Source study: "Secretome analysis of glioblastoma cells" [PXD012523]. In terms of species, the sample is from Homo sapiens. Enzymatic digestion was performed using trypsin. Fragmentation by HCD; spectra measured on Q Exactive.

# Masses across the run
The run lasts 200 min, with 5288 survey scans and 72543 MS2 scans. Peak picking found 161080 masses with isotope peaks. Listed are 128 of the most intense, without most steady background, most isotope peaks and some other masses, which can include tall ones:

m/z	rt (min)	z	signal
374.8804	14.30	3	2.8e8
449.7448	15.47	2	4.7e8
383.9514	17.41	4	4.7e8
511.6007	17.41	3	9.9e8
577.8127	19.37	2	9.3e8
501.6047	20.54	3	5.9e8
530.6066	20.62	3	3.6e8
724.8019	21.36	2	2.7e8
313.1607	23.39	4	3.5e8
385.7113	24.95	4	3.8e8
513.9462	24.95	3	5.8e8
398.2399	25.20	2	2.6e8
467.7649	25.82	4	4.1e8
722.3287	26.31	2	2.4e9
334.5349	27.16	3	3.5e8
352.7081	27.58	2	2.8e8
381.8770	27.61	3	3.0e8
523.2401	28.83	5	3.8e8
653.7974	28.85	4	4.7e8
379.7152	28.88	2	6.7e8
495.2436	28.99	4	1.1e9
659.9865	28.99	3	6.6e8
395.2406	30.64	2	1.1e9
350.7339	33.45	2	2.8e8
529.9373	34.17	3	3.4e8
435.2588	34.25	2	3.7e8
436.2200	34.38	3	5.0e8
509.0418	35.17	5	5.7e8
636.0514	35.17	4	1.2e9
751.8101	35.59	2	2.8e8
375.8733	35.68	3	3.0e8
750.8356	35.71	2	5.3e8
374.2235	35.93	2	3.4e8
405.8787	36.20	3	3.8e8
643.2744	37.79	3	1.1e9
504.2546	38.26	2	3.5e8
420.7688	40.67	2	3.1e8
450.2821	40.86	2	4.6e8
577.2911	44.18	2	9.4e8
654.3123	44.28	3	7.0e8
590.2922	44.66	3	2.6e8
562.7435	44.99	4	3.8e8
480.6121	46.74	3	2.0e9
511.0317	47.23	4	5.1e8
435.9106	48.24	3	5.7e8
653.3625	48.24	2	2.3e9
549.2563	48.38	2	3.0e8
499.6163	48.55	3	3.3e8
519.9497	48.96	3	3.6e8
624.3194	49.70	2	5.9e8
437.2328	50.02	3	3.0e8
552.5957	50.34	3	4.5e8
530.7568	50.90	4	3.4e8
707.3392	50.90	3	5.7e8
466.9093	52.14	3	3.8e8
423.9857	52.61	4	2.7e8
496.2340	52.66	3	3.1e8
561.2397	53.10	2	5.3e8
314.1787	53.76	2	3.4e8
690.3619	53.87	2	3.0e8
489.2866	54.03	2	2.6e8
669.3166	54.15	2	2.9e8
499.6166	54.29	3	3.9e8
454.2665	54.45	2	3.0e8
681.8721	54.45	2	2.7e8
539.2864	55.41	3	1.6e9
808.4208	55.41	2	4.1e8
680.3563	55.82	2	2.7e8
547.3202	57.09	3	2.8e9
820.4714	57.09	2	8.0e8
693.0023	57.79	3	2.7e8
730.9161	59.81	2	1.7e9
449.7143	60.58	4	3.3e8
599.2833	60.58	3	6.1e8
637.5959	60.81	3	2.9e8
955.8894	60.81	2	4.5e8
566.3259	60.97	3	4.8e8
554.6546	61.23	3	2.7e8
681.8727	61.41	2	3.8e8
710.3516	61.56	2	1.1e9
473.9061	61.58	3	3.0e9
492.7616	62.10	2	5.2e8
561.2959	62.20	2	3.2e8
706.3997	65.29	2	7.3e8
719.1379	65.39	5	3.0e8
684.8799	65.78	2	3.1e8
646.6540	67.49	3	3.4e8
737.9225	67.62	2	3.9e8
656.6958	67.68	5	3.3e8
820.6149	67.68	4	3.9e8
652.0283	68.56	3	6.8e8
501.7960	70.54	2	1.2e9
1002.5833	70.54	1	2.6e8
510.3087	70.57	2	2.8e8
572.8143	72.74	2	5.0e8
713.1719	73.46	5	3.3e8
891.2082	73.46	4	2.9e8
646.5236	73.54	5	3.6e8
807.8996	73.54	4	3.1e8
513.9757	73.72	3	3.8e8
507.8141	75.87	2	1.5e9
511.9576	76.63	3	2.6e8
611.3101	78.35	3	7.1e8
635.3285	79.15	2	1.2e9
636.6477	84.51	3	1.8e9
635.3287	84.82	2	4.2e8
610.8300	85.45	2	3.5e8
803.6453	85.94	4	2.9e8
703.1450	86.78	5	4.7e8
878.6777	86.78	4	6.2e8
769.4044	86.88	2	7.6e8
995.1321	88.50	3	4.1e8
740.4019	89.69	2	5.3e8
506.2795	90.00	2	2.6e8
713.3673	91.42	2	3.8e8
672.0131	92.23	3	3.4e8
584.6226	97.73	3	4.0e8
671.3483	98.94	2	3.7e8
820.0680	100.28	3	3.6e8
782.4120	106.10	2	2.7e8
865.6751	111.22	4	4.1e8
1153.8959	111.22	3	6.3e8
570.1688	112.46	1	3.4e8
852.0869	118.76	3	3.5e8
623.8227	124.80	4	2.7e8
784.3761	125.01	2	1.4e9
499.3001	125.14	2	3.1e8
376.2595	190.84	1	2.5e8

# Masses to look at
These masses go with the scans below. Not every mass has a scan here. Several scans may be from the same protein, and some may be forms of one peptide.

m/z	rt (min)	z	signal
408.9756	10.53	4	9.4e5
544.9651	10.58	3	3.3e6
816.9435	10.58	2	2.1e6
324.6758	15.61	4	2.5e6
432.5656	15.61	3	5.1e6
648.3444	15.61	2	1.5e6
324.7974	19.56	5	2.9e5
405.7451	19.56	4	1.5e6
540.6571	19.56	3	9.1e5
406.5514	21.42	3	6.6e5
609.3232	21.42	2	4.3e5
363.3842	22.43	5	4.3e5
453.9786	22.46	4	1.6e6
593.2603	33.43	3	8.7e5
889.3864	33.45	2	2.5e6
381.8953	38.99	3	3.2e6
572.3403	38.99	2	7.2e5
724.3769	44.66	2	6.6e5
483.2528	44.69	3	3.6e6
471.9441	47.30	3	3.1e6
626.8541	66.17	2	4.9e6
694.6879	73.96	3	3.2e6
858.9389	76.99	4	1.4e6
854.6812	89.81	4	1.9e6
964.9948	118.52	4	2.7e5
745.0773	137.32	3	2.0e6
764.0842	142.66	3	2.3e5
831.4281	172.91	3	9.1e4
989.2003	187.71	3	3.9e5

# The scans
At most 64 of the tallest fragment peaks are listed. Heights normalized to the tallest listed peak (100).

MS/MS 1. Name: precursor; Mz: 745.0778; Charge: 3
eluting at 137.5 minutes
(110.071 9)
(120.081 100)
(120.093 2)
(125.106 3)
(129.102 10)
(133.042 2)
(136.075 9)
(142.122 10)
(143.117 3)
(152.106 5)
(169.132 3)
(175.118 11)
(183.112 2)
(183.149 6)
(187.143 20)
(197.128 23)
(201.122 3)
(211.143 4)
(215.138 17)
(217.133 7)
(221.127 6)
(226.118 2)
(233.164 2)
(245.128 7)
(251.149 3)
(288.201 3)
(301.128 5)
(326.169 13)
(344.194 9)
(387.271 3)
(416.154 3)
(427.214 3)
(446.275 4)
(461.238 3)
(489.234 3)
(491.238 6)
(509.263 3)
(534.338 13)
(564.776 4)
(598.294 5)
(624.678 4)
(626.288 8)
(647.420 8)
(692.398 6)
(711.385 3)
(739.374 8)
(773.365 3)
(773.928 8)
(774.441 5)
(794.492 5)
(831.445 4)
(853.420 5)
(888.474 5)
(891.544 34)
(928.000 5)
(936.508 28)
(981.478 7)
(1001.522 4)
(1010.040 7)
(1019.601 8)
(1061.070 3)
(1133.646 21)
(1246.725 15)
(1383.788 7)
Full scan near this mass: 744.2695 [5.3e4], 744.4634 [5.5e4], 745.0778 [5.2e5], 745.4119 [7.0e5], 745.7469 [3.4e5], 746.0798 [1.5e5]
Best match: LTFPLDYHLNQPFIFVLR 99%
Assignments:
mz,ion
110.071,H immonium
120.081,F immonium
136.075,Y immonium
175.118,y1
183.149,int PL-CO
187.143,a2
197.128,b2-H2O
211.143,int PL
215.138,b2
217.133,int FP-CO
226.118,int QP
245.128,int FP
251.149,int HL
288.201,y2
301.128,int YH
326.169,int PLD
344.194,b3-H2O
387.271,y3
416.154,int DYH
446.275,y7 2+
489.234,int PLDY
534.338,y4
624.678,y15 3+
626.288,int PLDYH
647.420,y5
692.398,y11 2+
739.374,int PLDYHL
773.928,y12 2+
794.492,y6
831.445,y13 2+
891.544,y7
928.000,y15-NH3 2+
936.508,y15 2+
1001.522,y16-NH3 2+
1010.040,y16 2+
1019.601,y8
1133.646,y9
1246.725,y10
1383.788,y11

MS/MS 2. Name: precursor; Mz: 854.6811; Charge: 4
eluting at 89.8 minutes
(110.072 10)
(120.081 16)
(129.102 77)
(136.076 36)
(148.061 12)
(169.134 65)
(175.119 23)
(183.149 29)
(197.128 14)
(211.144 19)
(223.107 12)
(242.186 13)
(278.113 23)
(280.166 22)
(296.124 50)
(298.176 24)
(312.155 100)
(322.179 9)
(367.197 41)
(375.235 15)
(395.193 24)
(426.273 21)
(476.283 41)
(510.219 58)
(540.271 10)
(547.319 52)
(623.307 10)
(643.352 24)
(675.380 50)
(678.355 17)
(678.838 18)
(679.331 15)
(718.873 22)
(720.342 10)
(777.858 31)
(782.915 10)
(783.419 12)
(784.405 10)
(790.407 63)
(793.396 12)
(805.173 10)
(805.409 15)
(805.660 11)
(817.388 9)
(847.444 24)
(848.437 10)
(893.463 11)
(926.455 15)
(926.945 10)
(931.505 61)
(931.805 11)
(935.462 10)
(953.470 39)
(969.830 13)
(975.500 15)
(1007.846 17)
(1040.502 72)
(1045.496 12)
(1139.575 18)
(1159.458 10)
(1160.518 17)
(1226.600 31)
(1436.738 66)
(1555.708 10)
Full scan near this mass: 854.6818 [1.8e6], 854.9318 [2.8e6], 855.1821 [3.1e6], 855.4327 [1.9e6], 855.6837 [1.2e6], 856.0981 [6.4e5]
Best match: [-17.0265]-QSPVDIDTHTAKYDPSLKPLSVSYDQATSLR 99%
Assignments:
mz,ion
110.072,H immonium
136.076,Y immonium
169.134,int PV-CO
175.119,y1
183.149,int PL-CO
197.128,int PV
211.144,int PL
242.186,int LK
278.113,b3-H2O
280.166,int PSL-H2O
296.124,b3
298.176,int PSL
312.155,int PVD
367.197,a4
375.235,y3
395.193,b4
426.273,int PSLK
476.283,y4
510.219,b5
540.271,int PVDID
547.319,y5
623.307,b6
675.380,y6
718.873,y13 2+
720.342,b13 2+
777.858,b14 2+
782.915,y14 2+
783.419,y14 2+ 13C
790.407,y7
893.463,y24 3+
931.505,y17 2+
931.805,y25 3+
935.462,y8-H2O
953.470,y8
1007.846,y27 3+
1040.502,y9
1139.575,y10
1226.600,y11
1436.738,y13

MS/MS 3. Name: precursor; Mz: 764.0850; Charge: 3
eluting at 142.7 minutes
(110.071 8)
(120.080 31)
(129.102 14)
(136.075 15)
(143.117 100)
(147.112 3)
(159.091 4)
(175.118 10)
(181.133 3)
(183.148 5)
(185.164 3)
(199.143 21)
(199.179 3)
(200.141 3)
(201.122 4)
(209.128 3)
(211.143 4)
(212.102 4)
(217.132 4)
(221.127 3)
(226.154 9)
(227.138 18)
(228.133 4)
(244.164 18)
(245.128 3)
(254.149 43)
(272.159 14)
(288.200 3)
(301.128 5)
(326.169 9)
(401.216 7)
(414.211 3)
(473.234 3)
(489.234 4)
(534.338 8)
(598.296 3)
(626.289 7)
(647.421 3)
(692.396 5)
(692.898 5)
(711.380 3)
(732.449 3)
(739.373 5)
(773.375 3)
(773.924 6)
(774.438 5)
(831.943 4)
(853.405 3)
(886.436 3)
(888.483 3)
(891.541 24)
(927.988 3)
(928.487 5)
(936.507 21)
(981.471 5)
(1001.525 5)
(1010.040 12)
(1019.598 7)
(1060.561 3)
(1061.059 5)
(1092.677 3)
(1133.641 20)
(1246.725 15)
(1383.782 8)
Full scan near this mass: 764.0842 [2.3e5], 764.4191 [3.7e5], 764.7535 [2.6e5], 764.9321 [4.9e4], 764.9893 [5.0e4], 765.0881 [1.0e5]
Against scan 1, this peptide measures about 57.02 Da heavier. The peaks in common include scan 1's y8, y9, y10, y11, y11 2+, y12 2+, y15 2+ and y16 2+. Shifted by that mass: that scan's b2 to 272.159.
Best match: [+57.0215]-LTFPLDYHLNQPFIFVLR 90%
Assignments:
mz,ion
110.071,H immonium
120.080,F immonium
136.075,Y immonium
143.117,a1
175.118,y1
183.148,int PL-CO
211.143,int PL
217.132,int FP-CO
228.133,int LN
244.164,a2
245.128,int FP
254.149,b2-H2O
272.159,b2
288.200,y2
301.128,int YH
326.169,int PLD
401.216,b3-H2O
414.211,int YHL
473.234,int FPLD
489.234,int PLDY
534.338,y4
626.289,int PLDYH
647.421,y5
692.396,y11 2+
692.898,y11 2+ 13C
739.373,int PLDYHL
773.924,y12 2+
891.541,y7
927.988,y15-NH3 2+
928.487,y15-NH3 2+ 13C
936.507,y15 2+
1001.525,y16-NH3 2+
1010.040,y16 2+
1019.598,y8
1060.561,y17 2+
1061.059,y17 2+ 13C
1133.641,y9
1246.725,y10
1383.782,y11

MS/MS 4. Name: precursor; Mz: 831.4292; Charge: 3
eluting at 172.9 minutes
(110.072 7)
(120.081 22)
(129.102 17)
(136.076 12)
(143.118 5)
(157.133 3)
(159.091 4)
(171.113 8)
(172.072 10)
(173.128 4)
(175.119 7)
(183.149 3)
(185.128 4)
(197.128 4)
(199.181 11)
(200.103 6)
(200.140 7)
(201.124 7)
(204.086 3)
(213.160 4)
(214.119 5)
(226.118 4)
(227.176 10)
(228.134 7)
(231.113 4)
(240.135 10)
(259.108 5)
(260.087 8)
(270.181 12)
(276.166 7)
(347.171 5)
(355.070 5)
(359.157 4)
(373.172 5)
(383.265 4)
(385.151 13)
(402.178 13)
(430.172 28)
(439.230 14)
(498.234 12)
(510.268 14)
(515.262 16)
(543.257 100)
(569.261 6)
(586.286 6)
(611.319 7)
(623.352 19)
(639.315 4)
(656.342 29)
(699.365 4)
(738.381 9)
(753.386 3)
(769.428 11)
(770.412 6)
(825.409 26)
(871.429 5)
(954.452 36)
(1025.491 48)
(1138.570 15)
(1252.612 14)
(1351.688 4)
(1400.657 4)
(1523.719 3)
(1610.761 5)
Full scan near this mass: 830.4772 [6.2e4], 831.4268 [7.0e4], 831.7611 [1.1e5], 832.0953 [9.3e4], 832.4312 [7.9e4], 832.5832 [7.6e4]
Best match: [-17.0265]-QFGNILILSGDVNLAESDLAYTR 99%
Assignments:
mz,ion
120.081,F immonium
136.076,Y immonium
157.133,int LA-CO
172.072,int GN
173.128,int LS-CO
175.119,y1
185.128,int LA
199.181,int IL-CO
200.140,int NI-CO
201.124,int LS
214.119,int VN
227.176,int IL
228.134,int NI
231.113,a2
259.108,b2
260.087,int SGD
276.166,y2
359.157,int SGDV
373.172,int LSGD
402.178,a4
430.172,b4
439.230,y3
510.268,y4
515.262,a5
543.257,b5
623.352,y5
639.315,b6-NH3
656.342,b6
738.381,y6
769.428,b7
825.409,y7
954.452,y8
1025.491,y9
1138.570,y10
1252.612,y11
1351.688,y12
1523.719,y14
1610.761,y15

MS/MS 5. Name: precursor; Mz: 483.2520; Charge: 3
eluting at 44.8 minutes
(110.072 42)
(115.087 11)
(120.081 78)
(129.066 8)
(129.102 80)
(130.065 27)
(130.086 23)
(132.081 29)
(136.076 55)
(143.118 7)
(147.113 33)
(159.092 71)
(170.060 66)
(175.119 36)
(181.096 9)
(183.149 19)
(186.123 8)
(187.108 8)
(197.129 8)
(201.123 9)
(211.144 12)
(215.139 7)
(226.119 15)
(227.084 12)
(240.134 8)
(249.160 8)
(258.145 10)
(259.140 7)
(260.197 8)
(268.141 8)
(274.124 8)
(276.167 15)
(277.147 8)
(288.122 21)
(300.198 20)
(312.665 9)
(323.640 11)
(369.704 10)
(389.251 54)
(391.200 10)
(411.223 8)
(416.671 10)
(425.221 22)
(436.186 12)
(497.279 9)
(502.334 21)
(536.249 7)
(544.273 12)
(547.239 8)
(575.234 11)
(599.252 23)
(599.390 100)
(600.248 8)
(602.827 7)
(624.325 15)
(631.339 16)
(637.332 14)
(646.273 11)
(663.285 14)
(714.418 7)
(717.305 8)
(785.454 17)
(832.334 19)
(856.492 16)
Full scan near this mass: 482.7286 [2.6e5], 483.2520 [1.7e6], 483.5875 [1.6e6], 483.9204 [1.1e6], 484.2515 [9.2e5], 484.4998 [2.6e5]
Best match: WGPNHAADPIITR 99%
Assignments:
mz,ion
110.072,H immonium
159.092,W immonium
175.119,y1
183.149,int PI-CO
186.123,y3-H2O 2+
197.129,int IT-H2O
211.144,int PI
215.139,int IT
259.140,y2-NH3
276.167,y2
288.122,b5-NH3 2+
300.198,y5 2+
323.640,b6-NH3 2+
389.251,y3
416.671,b8-NH3 2+
497.279,y9 2+
502.334,y4
575.234,b5-NH3
599.390,y5
602.827,y11 2+
631.339,y12 2+
646.273,b6-NH3
714.418,y6
717.305,b7-NH3
785.454,y7
832.334,b8-NH3
856.492,y8

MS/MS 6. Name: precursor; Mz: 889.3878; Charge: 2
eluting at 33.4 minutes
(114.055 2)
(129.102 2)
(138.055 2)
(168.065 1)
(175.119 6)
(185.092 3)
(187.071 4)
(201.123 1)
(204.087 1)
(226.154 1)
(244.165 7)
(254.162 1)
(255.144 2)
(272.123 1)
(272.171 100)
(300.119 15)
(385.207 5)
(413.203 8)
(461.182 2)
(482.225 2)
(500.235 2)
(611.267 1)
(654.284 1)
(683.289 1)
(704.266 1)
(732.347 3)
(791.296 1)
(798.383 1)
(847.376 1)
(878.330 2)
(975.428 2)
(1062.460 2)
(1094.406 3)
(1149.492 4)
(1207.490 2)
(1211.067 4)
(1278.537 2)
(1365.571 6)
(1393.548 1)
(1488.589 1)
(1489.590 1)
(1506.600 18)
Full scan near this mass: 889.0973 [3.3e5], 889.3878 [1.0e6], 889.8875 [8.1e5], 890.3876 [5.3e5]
Best match: [+42.0106]-AADISESSGADC[+57.0215]KGDPR 99%
Assignments:
mz,ion
114.055,b1
175.119,y1
185.092,b2
187.071,int AD
201.123,int IS
254.162,y2-H2O
255.144,y2-NH3
272.123,a3
272.171,y2
300.119,b3
385.207,a4
413.203,b4
461.182,int DC[+57.0215]KG
482.225,b5-H2O
500.235,b5
611.267,b6-H2O
683.289,y13 2+
732.347,y6
847.376,y7
975.428,y9
1062.460,y10
1149.492,y11
1278.537,y12
1365.571,y13
1488.589,b15-H2O
1489.590,b15-H2O 13C
1506.600,b15

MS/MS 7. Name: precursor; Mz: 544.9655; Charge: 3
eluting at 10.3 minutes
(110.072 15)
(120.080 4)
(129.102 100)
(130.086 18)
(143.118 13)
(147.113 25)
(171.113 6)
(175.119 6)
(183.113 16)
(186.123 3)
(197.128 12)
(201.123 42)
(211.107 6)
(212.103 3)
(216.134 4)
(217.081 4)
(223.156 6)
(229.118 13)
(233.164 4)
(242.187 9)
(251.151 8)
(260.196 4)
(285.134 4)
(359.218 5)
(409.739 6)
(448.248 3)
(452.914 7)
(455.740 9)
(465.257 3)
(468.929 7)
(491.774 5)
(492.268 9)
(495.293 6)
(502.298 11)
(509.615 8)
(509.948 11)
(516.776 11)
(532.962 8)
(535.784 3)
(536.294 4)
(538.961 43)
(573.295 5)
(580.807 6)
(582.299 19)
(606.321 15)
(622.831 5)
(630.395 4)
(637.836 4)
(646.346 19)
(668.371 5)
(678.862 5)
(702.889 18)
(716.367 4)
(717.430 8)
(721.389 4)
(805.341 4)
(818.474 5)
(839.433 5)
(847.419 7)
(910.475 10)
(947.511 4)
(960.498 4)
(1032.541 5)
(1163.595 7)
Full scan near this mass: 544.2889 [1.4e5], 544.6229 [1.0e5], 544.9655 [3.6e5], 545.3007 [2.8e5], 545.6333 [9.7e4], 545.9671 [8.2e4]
Best match: EVLKSEETSKNQIK 99%
Assignments:
mz,ion
129.102,y1-H2O
130.086,y1-NH3
147.113,y1
201.123,a2
211.107,b2-H2O
216.134,int KS
217.081,int SE
229.118,b2
242.187,y2-H2O
260.196,y2
359.218,y6 2+
409.739,y7 2+
465.257,y8-H2O 2+
468.929,y12 3+
502.298,y4
538.961,p-H2O 3+
573.295,y10-H2O 2+
582.299,y10 2+
630.395,y5
637.836,y11-NH3 2+
646.346,y11 2+
702.889,y12 2+
717.430,y6
818.474,y7
947.511,y8
1163.595,y10

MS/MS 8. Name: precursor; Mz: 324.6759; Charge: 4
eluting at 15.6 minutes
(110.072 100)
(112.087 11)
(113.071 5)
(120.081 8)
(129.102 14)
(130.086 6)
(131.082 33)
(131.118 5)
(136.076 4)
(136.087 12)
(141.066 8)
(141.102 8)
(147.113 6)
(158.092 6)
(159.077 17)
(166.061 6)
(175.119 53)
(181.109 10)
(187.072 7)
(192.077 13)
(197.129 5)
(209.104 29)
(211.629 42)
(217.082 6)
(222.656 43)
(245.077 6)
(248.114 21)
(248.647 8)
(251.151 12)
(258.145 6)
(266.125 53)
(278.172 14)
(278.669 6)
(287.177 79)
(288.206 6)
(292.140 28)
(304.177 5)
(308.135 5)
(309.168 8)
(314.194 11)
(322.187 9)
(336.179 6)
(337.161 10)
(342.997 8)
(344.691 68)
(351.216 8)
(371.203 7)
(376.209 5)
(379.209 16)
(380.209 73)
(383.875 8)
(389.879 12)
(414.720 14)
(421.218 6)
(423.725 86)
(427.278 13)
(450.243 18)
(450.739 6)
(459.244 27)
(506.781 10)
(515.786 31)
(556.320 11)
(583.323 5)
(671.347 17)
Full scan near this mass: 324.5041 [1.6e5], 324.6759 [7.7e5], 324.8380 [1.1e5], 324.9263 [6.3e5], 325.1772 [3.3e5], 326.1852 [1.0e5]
Best match: GAHLASADELRR 99%
Assignments:
mz,ion
110.072,H immonium
112.087,R-NH3 immonium
131.082,int AS-CO
141.066,int AS-H2O
158.092,y1-NH3
159.077,int AS
175.119,y1
181.109,int AH-CO
187.072,int AD
209.104,int AH
217.082,int DE-CO
222.656,y3 2+
245.077,int DE
248.114,b3-H2O
251.151,int HL
266.125,b3
278.172,y4-H2O 2+
287.177,y4 2+
314.194,y2-NH3
322.187,int AHL
336.179,y5-NH3 2+
344.691,y5 2+
351.216,a4
371.203,y6-H2O 2+
379.209,b4
380.209,y6 2+
389.879,y10 3+
414.720,y7-H2O 2+
423.725,y7 2+
427.278,y3-NH3
450.243,b5
459.244,y8 2+
506.781,y9-H2O 2+
515.786,y9 2+
556.320,y4-NH3
671.347,y5-NH3

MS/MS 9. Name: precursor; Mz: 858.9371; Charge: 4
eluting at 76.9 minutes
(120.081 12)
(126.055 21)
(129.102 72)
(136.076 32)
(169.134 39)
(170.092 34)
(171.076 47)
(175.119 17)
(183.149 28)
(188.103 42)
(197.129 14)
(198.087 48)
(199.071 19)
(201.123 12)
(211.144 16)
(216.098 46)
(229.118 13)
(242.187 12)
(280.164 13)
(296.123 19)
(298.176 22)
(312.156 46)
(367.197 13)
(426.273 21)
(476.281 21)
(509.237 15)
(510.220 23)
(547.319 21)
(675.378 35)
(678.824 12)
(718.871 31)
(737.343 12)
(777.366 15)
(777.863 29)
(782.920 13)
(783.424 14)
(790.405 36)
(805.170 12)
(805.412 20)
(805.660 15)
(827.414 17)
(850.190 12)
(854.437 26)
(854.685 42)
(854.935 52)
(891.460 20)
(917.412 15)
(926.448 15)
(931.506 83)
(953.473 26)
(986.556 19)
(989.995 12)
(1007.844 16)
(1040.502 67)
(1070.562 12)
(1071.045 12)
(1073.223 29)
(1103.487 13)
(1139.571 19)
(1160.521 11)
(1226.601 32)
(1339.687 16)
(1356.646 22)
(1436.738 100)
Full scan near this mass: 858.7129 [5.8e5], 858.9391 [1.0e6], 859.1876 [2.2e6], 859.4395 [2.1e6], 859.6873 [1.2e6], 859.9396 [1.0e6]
Against scan 2, this peptide measures about 17.02 Da heavier. Shared peaks include that scan's y9, y10, y11, y13, y13 2+, y14 2+, y17 2+ and y27 3+.
Best match: QSPVDIDTHTAKYDPSLKPLSVSYDQATSLR 99%
Assignments:
mz,ion
136.076,Y immonium
169.134,int PV-CO
175.119,y1
183.149,int PL-CO
188.103,a2
197.129,int PV
198.087,b2-H2O
199.071,b2-NH3
201.123,int SL
211.144,int PL
216.098,b2
229.118,int DI
242.187,int LK
280.164,int PSL-H2O
296.123,b3-NH3
298.176,int PSL
312.156,int PVD
426.273,int PSLK
476.281,y4
509.237,b5-H2O
510.220,b5-NH3
547.319,y5
675.378,y6
718.871,y13 2+
737.343,b7-H2O
777.366,b14-H2O 2+
777.863,b14-NH3 2+
782.920,y14 2+
783.424,y14 2+ 13C
790.405,y7
805.170,y29 4+
854.437,p-H2O 4+
854.685,p-NH3 4+
854.935,p-NH3 4+ 13C
926.448,b17-NH3 2+
931.506,y17 2+
953.473,y8
989.995,b18-H2O 2+
1007.844,y27 3+
1040.502,y9
1073.223,y29 3+
1139.571,y10
1226.601,y11
1339.687,y12
1436.738,y13

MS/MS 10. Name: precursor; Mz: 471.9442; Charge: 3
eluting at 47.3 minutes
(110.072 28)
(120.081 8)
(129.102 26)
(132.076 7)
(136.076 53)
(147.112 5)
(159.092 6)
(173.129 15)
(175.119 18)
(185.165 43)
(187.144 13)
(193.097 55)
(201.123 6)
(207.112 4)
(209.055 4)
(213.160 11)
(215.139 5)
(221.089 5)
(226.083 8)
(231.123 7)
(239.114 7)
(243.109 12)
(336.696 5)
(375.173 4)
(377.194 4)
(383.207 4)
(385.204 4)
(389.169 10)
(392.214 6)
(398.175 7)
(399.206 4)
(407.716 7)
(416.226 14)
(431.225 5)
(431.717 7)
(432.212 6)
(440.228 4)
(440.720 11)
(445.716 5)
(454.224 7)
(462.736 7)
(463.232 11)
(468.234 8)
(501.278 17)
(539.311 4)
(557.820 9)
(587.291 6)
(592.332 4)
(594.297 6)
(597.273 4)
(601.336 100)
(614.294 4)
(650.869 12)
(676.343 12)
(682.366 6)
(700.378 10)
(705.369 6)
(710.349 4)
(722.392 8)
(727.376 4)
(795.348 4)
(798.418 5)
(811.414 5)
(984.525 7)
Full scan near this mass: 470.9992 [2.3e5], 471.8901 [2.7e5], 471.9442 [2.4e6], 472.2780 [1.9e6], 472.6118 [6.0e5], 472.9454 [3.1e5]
Best match: LVSISVGRENIAR 90%
Assignments:
mz,ion
175.119,y1
185.165,a2
213.160,b2
501.278,y9 2+
557.820,y10 2+
592.332,y11-H2O 2+
601.336,y11 2+
650.869,y12 2+
798.418,y7-NH3
984.525,y9-NH3

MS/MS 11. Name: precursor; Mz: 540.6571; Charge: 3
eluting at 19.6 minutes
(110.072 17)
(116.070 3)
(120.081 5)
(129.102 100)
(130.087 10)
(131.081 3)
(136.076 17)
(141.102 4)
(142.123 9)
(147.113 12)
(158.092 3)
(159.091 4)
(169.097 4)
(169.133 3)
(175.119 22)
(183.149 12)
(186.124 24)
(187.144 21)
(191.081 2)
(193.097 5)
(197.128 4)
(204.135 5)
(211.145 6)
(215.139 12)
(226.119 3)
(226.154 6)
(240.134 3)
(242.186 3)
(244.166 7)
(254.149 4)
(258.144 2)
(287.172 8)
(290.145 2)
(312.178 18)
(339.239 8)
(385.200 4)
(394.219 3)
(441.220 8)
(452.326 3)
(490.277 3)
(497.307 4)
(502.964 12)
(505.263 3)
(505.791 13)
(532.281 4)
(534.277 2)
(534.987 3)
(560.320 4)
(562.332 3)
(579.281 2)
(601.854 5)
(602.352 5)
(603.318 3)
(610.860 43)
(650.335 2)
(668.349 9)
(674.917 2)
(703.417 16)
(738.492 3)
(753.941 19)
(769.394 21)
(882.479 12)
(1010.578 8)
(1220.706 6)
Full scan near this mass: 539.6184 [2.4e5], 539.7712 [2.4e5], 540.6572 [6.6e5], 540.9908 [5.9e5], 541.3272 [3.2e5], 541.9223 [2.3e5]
Best match: ITGKPIKLTQVEHR 99%
Assignments:
mz,ion
110.072,H immonium
158.092,y1-NH3
175.119,y1
183.149,int PI-CO
186.124,int GK
187.144,a2
197.128,b2-H2O
211.145,int PI
215.139,b2
226.154,int KP
242.186,int IK
244.166,a3
254.149,b3-H2O
287.172,int TGK
312.178,y2
339.239,int KPI
385.200,y6 2+
441.220,y3
452.326,int PIKL
497.307,b5
502.964,y13 3+
505.791,y8 2+
534.987,p-NH3 3+
562.332,y9 2+
601.854,y10-H2O 2+
602.352,y10-NH3 2+
610.860,y10 2+
650.335,y5-H2O
668.349,y5
703.417,y12 2+
738.492,b7
753.941,y13 2+
769.394,y6
882.479,y7
1010.578,y8
1220.706,y10

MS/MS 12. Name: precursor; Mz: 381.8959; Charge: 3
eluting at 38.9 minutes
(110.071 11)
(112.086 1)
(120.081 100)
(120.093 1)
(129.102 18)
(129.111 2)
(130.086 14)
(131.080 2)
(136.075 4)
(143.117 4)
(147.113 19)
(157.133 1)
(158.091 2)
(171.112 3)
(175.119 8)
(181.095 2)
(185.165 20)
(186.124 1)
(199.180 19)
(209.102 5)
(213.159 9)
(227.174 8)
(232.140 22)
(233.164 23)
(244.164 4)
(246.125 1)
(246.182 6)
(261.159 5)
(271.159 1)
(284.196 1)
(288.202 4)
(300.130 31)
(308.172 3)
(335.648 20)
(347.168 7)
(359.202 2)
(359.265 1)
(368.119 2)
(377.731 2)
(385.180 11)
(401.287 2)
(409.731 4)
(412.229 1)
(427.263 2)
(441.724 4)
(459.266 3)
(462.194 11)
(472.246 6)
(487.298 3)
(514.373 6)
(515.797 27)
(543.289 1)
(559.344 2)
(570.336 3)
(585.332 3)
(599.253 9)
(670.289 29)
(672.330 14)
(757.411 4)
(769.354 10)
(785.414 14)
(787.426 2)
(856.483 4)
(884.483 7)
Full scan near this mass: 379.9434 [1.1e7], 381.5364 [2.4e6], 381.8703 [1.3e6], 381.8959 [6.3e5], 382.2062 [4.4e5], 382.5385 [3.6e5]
Best match: ISRLDAELVK 90%
Assignments:
mz,ion
112.086,R-NH3 immonium
129.102,y1-H2O
130.086,y1-NH3
147.113,y1
246.182,y2
359.265,y3
515.797,y9 2+
559.344,y5
585.332,b5
785.414,b7
Another precursor seems to contribute: FLIVAHDDGR (3+), giving y1 175.119, y2 232.140, b2 261.159, y3 347.168, y4 462.194, y5 599.253, y6 670.289, y7 769.354

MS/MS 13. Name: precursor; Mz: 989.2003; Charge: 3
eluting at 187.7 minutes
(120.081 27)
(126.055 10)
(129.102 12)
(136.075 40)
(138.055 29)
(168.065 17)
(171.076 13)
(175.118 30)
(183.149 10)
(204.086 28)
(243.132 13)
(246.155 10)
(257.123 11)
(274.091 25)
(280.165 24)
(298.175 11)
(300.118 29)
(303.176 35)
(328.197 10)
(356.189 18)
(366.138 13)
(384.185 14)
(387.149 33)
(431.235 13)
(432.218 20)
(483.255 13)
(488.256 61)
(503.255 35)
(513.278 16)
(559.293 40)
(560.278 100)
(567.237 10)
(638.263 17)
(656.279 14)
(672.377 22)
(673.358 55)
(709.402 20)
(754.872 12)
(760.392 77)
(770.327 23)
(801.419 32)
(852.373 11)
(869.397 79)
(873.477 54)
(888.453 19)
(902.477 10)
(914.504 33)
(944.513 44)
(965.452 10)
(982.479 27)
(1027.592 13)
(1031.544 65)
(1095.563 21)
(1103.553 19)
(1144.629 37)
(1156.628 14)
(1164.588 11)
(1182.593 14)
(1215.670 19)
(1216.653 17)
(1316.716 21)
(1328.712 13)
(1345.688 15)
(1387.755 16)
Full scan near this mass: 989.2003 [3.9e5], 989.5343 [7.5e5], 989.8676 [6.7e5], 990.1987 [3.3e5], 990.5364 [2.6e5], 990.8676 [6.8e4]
Best match: [+26.0157]-SGESPTANVLLSPLSVATALSALSLGAEQR 60%; else none of these 40%
Assignments:
mz,ion
171.076,b2
175.118,y1
280.165,int LSP-H2O
298.175,int LSP
300.118,b3
303.176,y2
384.185,int PTAN
387.149,b4
432.218,y3
483.255,int PTANV
503.255,y4
560.278,y5
567.237,b6-H2O
673.358,y6
760.392,y7
770.327,b8
852.373,b9-NH3
869.397,b9
873.477,y8
944.513,y9
965.452,b10-NH3
982.479,b10
1031.544,y10
1095.563,b11
1144.629,y11
1164.588,b12-H2O
1182.593,b12
1215.670,y12
1316.716,y13
1387.755,y14

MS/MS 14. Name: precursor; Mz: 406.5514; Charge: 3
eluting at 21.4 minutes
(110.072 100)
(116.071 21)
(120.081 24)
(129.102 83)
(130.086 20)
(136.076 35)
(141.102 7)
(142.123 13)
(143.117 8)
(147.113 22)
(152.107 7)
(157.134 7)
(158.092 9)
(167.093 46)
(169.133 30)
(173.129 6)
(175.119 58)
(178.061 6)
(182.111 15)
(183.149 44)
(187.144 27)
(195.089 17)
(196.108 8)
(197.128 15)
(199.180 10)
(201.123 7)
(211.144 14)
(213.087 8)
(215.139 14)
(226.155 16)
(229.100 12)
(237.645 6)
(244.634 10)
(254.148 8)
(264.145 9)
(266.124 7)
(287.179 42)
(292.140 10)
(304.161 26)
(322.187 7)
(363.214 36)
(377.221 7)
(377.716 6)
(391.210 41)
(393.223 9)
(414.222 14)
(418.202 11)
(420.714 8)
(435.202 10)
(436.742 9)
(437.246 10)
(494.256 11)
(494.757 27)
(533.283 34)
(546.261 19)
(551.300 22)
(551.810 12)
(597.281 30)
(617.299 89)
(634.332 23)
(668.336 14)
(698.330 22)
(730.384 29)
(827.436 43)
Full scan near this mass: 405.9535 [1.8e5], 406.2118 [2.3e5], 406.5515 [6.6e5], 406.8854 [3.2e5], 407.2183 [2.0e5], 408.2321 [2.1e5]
Best match: [+26.0157]-VAGHPLAQNER 90%
Assignments:
mz,ion
110.072,H immonium
158.092,y1-NH3
169.133,a2
175.119,y1
196.108,b4 2+
197.128,b2
226.155,a3
244.634,b5 2+
254.148,b3
266.124,int AGH
292.140,int GHP
304.161,y2
363.214,a4
391.210,b4
414.222,y7 2+
418.202,y3
546.261,y4
617.299,y5
730.384,y6
827.436,y7

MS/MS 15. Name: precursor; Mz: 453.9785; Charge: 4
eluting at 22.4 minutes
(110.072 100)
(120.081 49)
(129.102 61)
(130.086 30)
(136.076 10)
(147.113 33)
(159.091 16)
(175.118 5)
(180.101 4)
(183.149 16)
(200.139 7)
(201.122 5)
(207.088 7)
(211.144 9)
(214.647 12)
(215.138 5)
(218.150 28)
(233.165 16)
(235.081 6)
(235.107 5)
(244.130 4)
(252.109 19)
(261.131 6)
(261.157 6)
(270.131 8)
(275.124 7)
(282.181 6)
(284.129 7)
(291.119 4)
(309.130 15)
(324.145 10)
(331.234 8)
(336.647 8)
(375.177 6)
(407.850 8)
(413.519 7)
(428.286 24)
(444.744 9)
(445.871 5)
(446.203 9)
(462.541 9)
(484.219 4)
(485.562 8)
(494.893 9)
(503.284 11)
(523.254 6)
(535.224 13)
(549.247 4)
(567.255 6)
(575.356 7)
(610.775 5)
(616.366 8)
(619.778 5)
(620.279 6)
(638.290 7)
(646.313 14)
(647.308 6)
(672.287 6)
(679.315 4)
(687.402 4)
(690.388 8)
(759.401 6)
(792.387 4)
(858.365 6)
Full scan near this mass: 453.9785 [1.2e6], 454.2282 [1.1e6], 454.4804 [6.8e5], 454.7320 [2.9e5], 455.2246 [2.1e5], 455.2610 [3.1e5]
Best match: HNGPEHWHKDFPIAK 99%
Assignments:
mz,ion
110.072,H immonium
120.081,F immonium
129.102,y1-H2O
130.086,y1-NH3
147.113,y1
159.091,W immonium
183.149,int PI-CO
200.139,y2-H2O
201.122,y2-NH3
211.144,int PI
214.647,y4 2+
218.150,y2
235.081,b2-NH3
244.130,int KD
252.109,b2
282.181,int PIA
291.119,b3-H2O
309.130,b3
324.145,int HW
331.234,y3
336.647,b6 2+
375.177,b9 3+
413.519,b10 3+
428.286,y4
462.541,b11 3+
494.893,b12 3+
535.224,b5
575.356,y5
610.775,b10-H2O 2+
619.778,b10 2+
620.279,b10 2+ 13C
672.287,b6
690.388,y6
858.365,b7

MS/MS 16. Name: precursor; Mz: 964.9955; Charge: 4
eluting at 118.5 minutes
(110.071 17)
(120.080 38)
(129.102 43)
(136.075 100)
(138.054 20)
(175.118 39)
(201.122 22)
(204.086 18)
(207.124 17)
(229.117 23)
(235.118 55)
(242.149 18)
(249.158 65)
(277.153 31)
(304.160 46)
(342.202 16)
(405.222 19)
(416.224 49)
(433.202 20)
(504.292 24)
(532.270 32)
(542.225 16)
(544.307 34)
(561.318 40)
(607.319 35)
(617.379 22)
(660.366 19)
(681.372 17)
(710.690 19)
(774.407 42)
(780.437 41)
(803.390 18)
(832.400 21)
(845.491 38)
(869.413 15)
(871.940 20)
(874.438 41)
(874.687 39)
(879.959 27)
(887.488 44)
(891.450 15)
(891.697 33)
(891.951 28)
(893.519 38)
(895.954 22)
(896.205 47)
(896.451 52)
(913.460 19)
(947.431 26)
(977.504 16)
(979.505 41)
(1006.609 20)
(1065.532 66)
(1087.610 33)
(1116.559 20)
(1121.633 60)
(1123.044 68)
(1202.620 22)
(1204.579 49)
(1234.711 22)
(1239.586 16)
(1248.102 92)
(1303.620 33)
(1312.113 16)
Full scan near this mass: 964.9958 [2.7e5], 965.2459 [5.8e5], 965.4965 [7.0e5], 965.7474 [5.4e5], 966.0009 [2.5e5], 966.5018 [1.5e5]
Best match: IYPHGLVLLDLQSYDGDAQGKEEIDSILNKVEER 99%
Assignments:
mz,ion
110.071,H immonium
136.075,Y immonium
175.118,y1
201.122,int SI
207.124,int PH-CO
229.117,int LD
235.118,int PH
242.149,int LQ
249.158,a2
277.153,b2
304.160,y2
342.202,int LLD
405.222,int PHGL
433.202,y3
504.292,int PHGLV
532.270,y4
544.307,y9 2+
561.318,b10 2+
617.379,int PHGLVL
660.366,y5
681.372,b6
710.690,y19 3+
774.407,y6
780.437,b7
803.390,y21 3+
832.400,y22 3+
879.959,y15 2+
887.488,y7
893.519,b8
895.954,y32 4+
896.205,y32 4+ 13C
896.451,y32 4+ 13C2
979.505,y17 2+
1006.609,b9
1065.532,y19 2+
1087.610,y9
1121.633,b10
1123.044,y20 2+
1202.620,y10
1204.579,y21 2+
1234.711,b11
1239.586,y22-NH3 2+
1248.102,y22 2+
1303.620,y23-NH3 2+
1312.113,y23 2+

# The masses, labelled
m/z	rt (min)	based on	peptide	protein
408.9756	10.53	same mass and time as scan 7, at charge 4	EVLKSEETSKNQIK	UBE2K
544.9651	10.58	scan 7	EVLKSEETSKNQIK	UBE2K
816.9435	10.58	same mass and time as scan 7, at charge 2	EVLKSEETSKNQIK	UBE2K
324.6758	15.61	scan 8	GAHLASADELRR	SUSD5
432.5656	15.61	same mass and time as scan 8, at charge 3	GAHLASADELRR	SUSD5
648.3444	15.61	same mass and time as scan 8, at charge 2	GAHLASADELRR	SUSD5
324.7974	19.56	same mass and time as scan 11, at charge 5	ITGKPIKLTQVEHR	SERPINF1 of Bos taurus, a contaminant
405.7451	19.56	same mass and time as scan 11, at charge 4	ITGKPIKLTQVEHR	SERPINF1 of Bos taurus, a contaminant
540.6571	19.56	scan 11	ITGKPIKLTQVEHR	SERPINF1 of Bos taurus, a contaminant
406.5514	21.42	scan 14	[+26.0157]-VAGHPLAQNER	SNX3
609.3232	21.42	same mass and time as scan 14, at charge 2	[+26.0157]-VAGHPLAQNER	SNX3
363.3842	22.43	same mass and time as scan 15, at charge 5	HNGPEHWHKDFPIAK	CA2
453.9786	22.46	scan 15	HNGPEHWHKDFPIAK	CA2
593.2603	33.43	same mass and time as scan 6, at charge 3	[+42.0106]-AADISESSGADC[+57.0215]KGDPR	DENR
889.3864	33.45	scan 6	[+42.0106]-AADISESSGADC[+57.0215]KGDPR	DENR
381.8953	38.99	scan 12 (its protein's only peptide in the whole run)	ISRLDAELVK	CHMP5 (rests on one peptide)
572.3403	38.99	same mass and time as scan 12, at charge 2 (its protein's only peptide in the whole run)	ISRLDAELVK	CHMP5 (rests on one peptide)
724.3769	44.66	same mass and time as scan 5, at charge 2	WGPNHAADPIITR	NUDT9
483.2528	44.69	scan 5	WGPNHAADPIITR	NUDT9
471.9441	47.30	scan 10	LVSISVGRENIAR	SUSD5
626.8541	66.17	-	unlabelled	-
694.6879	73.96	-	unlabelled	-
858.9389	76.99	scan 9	QSPVDIDTHTAKYDPSLKPLSVSYDQATSLR	CA2
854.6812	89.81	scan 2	[-17.0265]-QSPVDIDTHTAKYDPSLKPLSVSYDQATSLR	CA2
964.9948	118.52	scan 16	IYPHGLVLLDLQSYDGDAQGKEEIDSILNKVEER	SMS
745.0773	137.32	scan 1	LTFPLDYHLNQPFIFVLR	SERPINF1 of Bos taurus, a contaminant
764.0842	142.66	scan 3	[+57.0215]-LTFPLDYHLNQPFIFVLR	SERPINF1 of Bos taurus, a contaminant
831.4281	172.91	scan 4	[-17.0265]-QFGNILILSGDVNLAESDLAYTR	SMS
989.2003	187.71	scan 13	[+26.0157]-SGESPTANVLLSPLSVATALSALSLGAEQR (uncertain)	SERPINF1 of Bos taurus, a contaminant, if the peptide is right

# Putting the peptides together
- Scans 1, 3 and 11: 2 peptides of Pigment epithelium-derived factor (SERPINF1, Q95121, Bos taurus), a common contaminant. These scans cover residues 344-357 and 380-397 of its 416 residues. Scan 13 may belong here too.
- Scans 2, 9 and 15: 2 peptides of Carbonic anhydrase 2 (CA2, P00918). These scans cover residues 10-24 and 28-58 of its 260 residues.
- Scans 4 and 16: 2 peptides of Spermine synthase (SMS, P52788). These scans cover residues 63-96 and 157-179 of its 366 residues.
- Scans 8 and 10: 2 peptides of Sushi domain-containing protein 5 (SUSD5, O60279). These scans cover residues 65-76 and 250-262 of its 629 residues.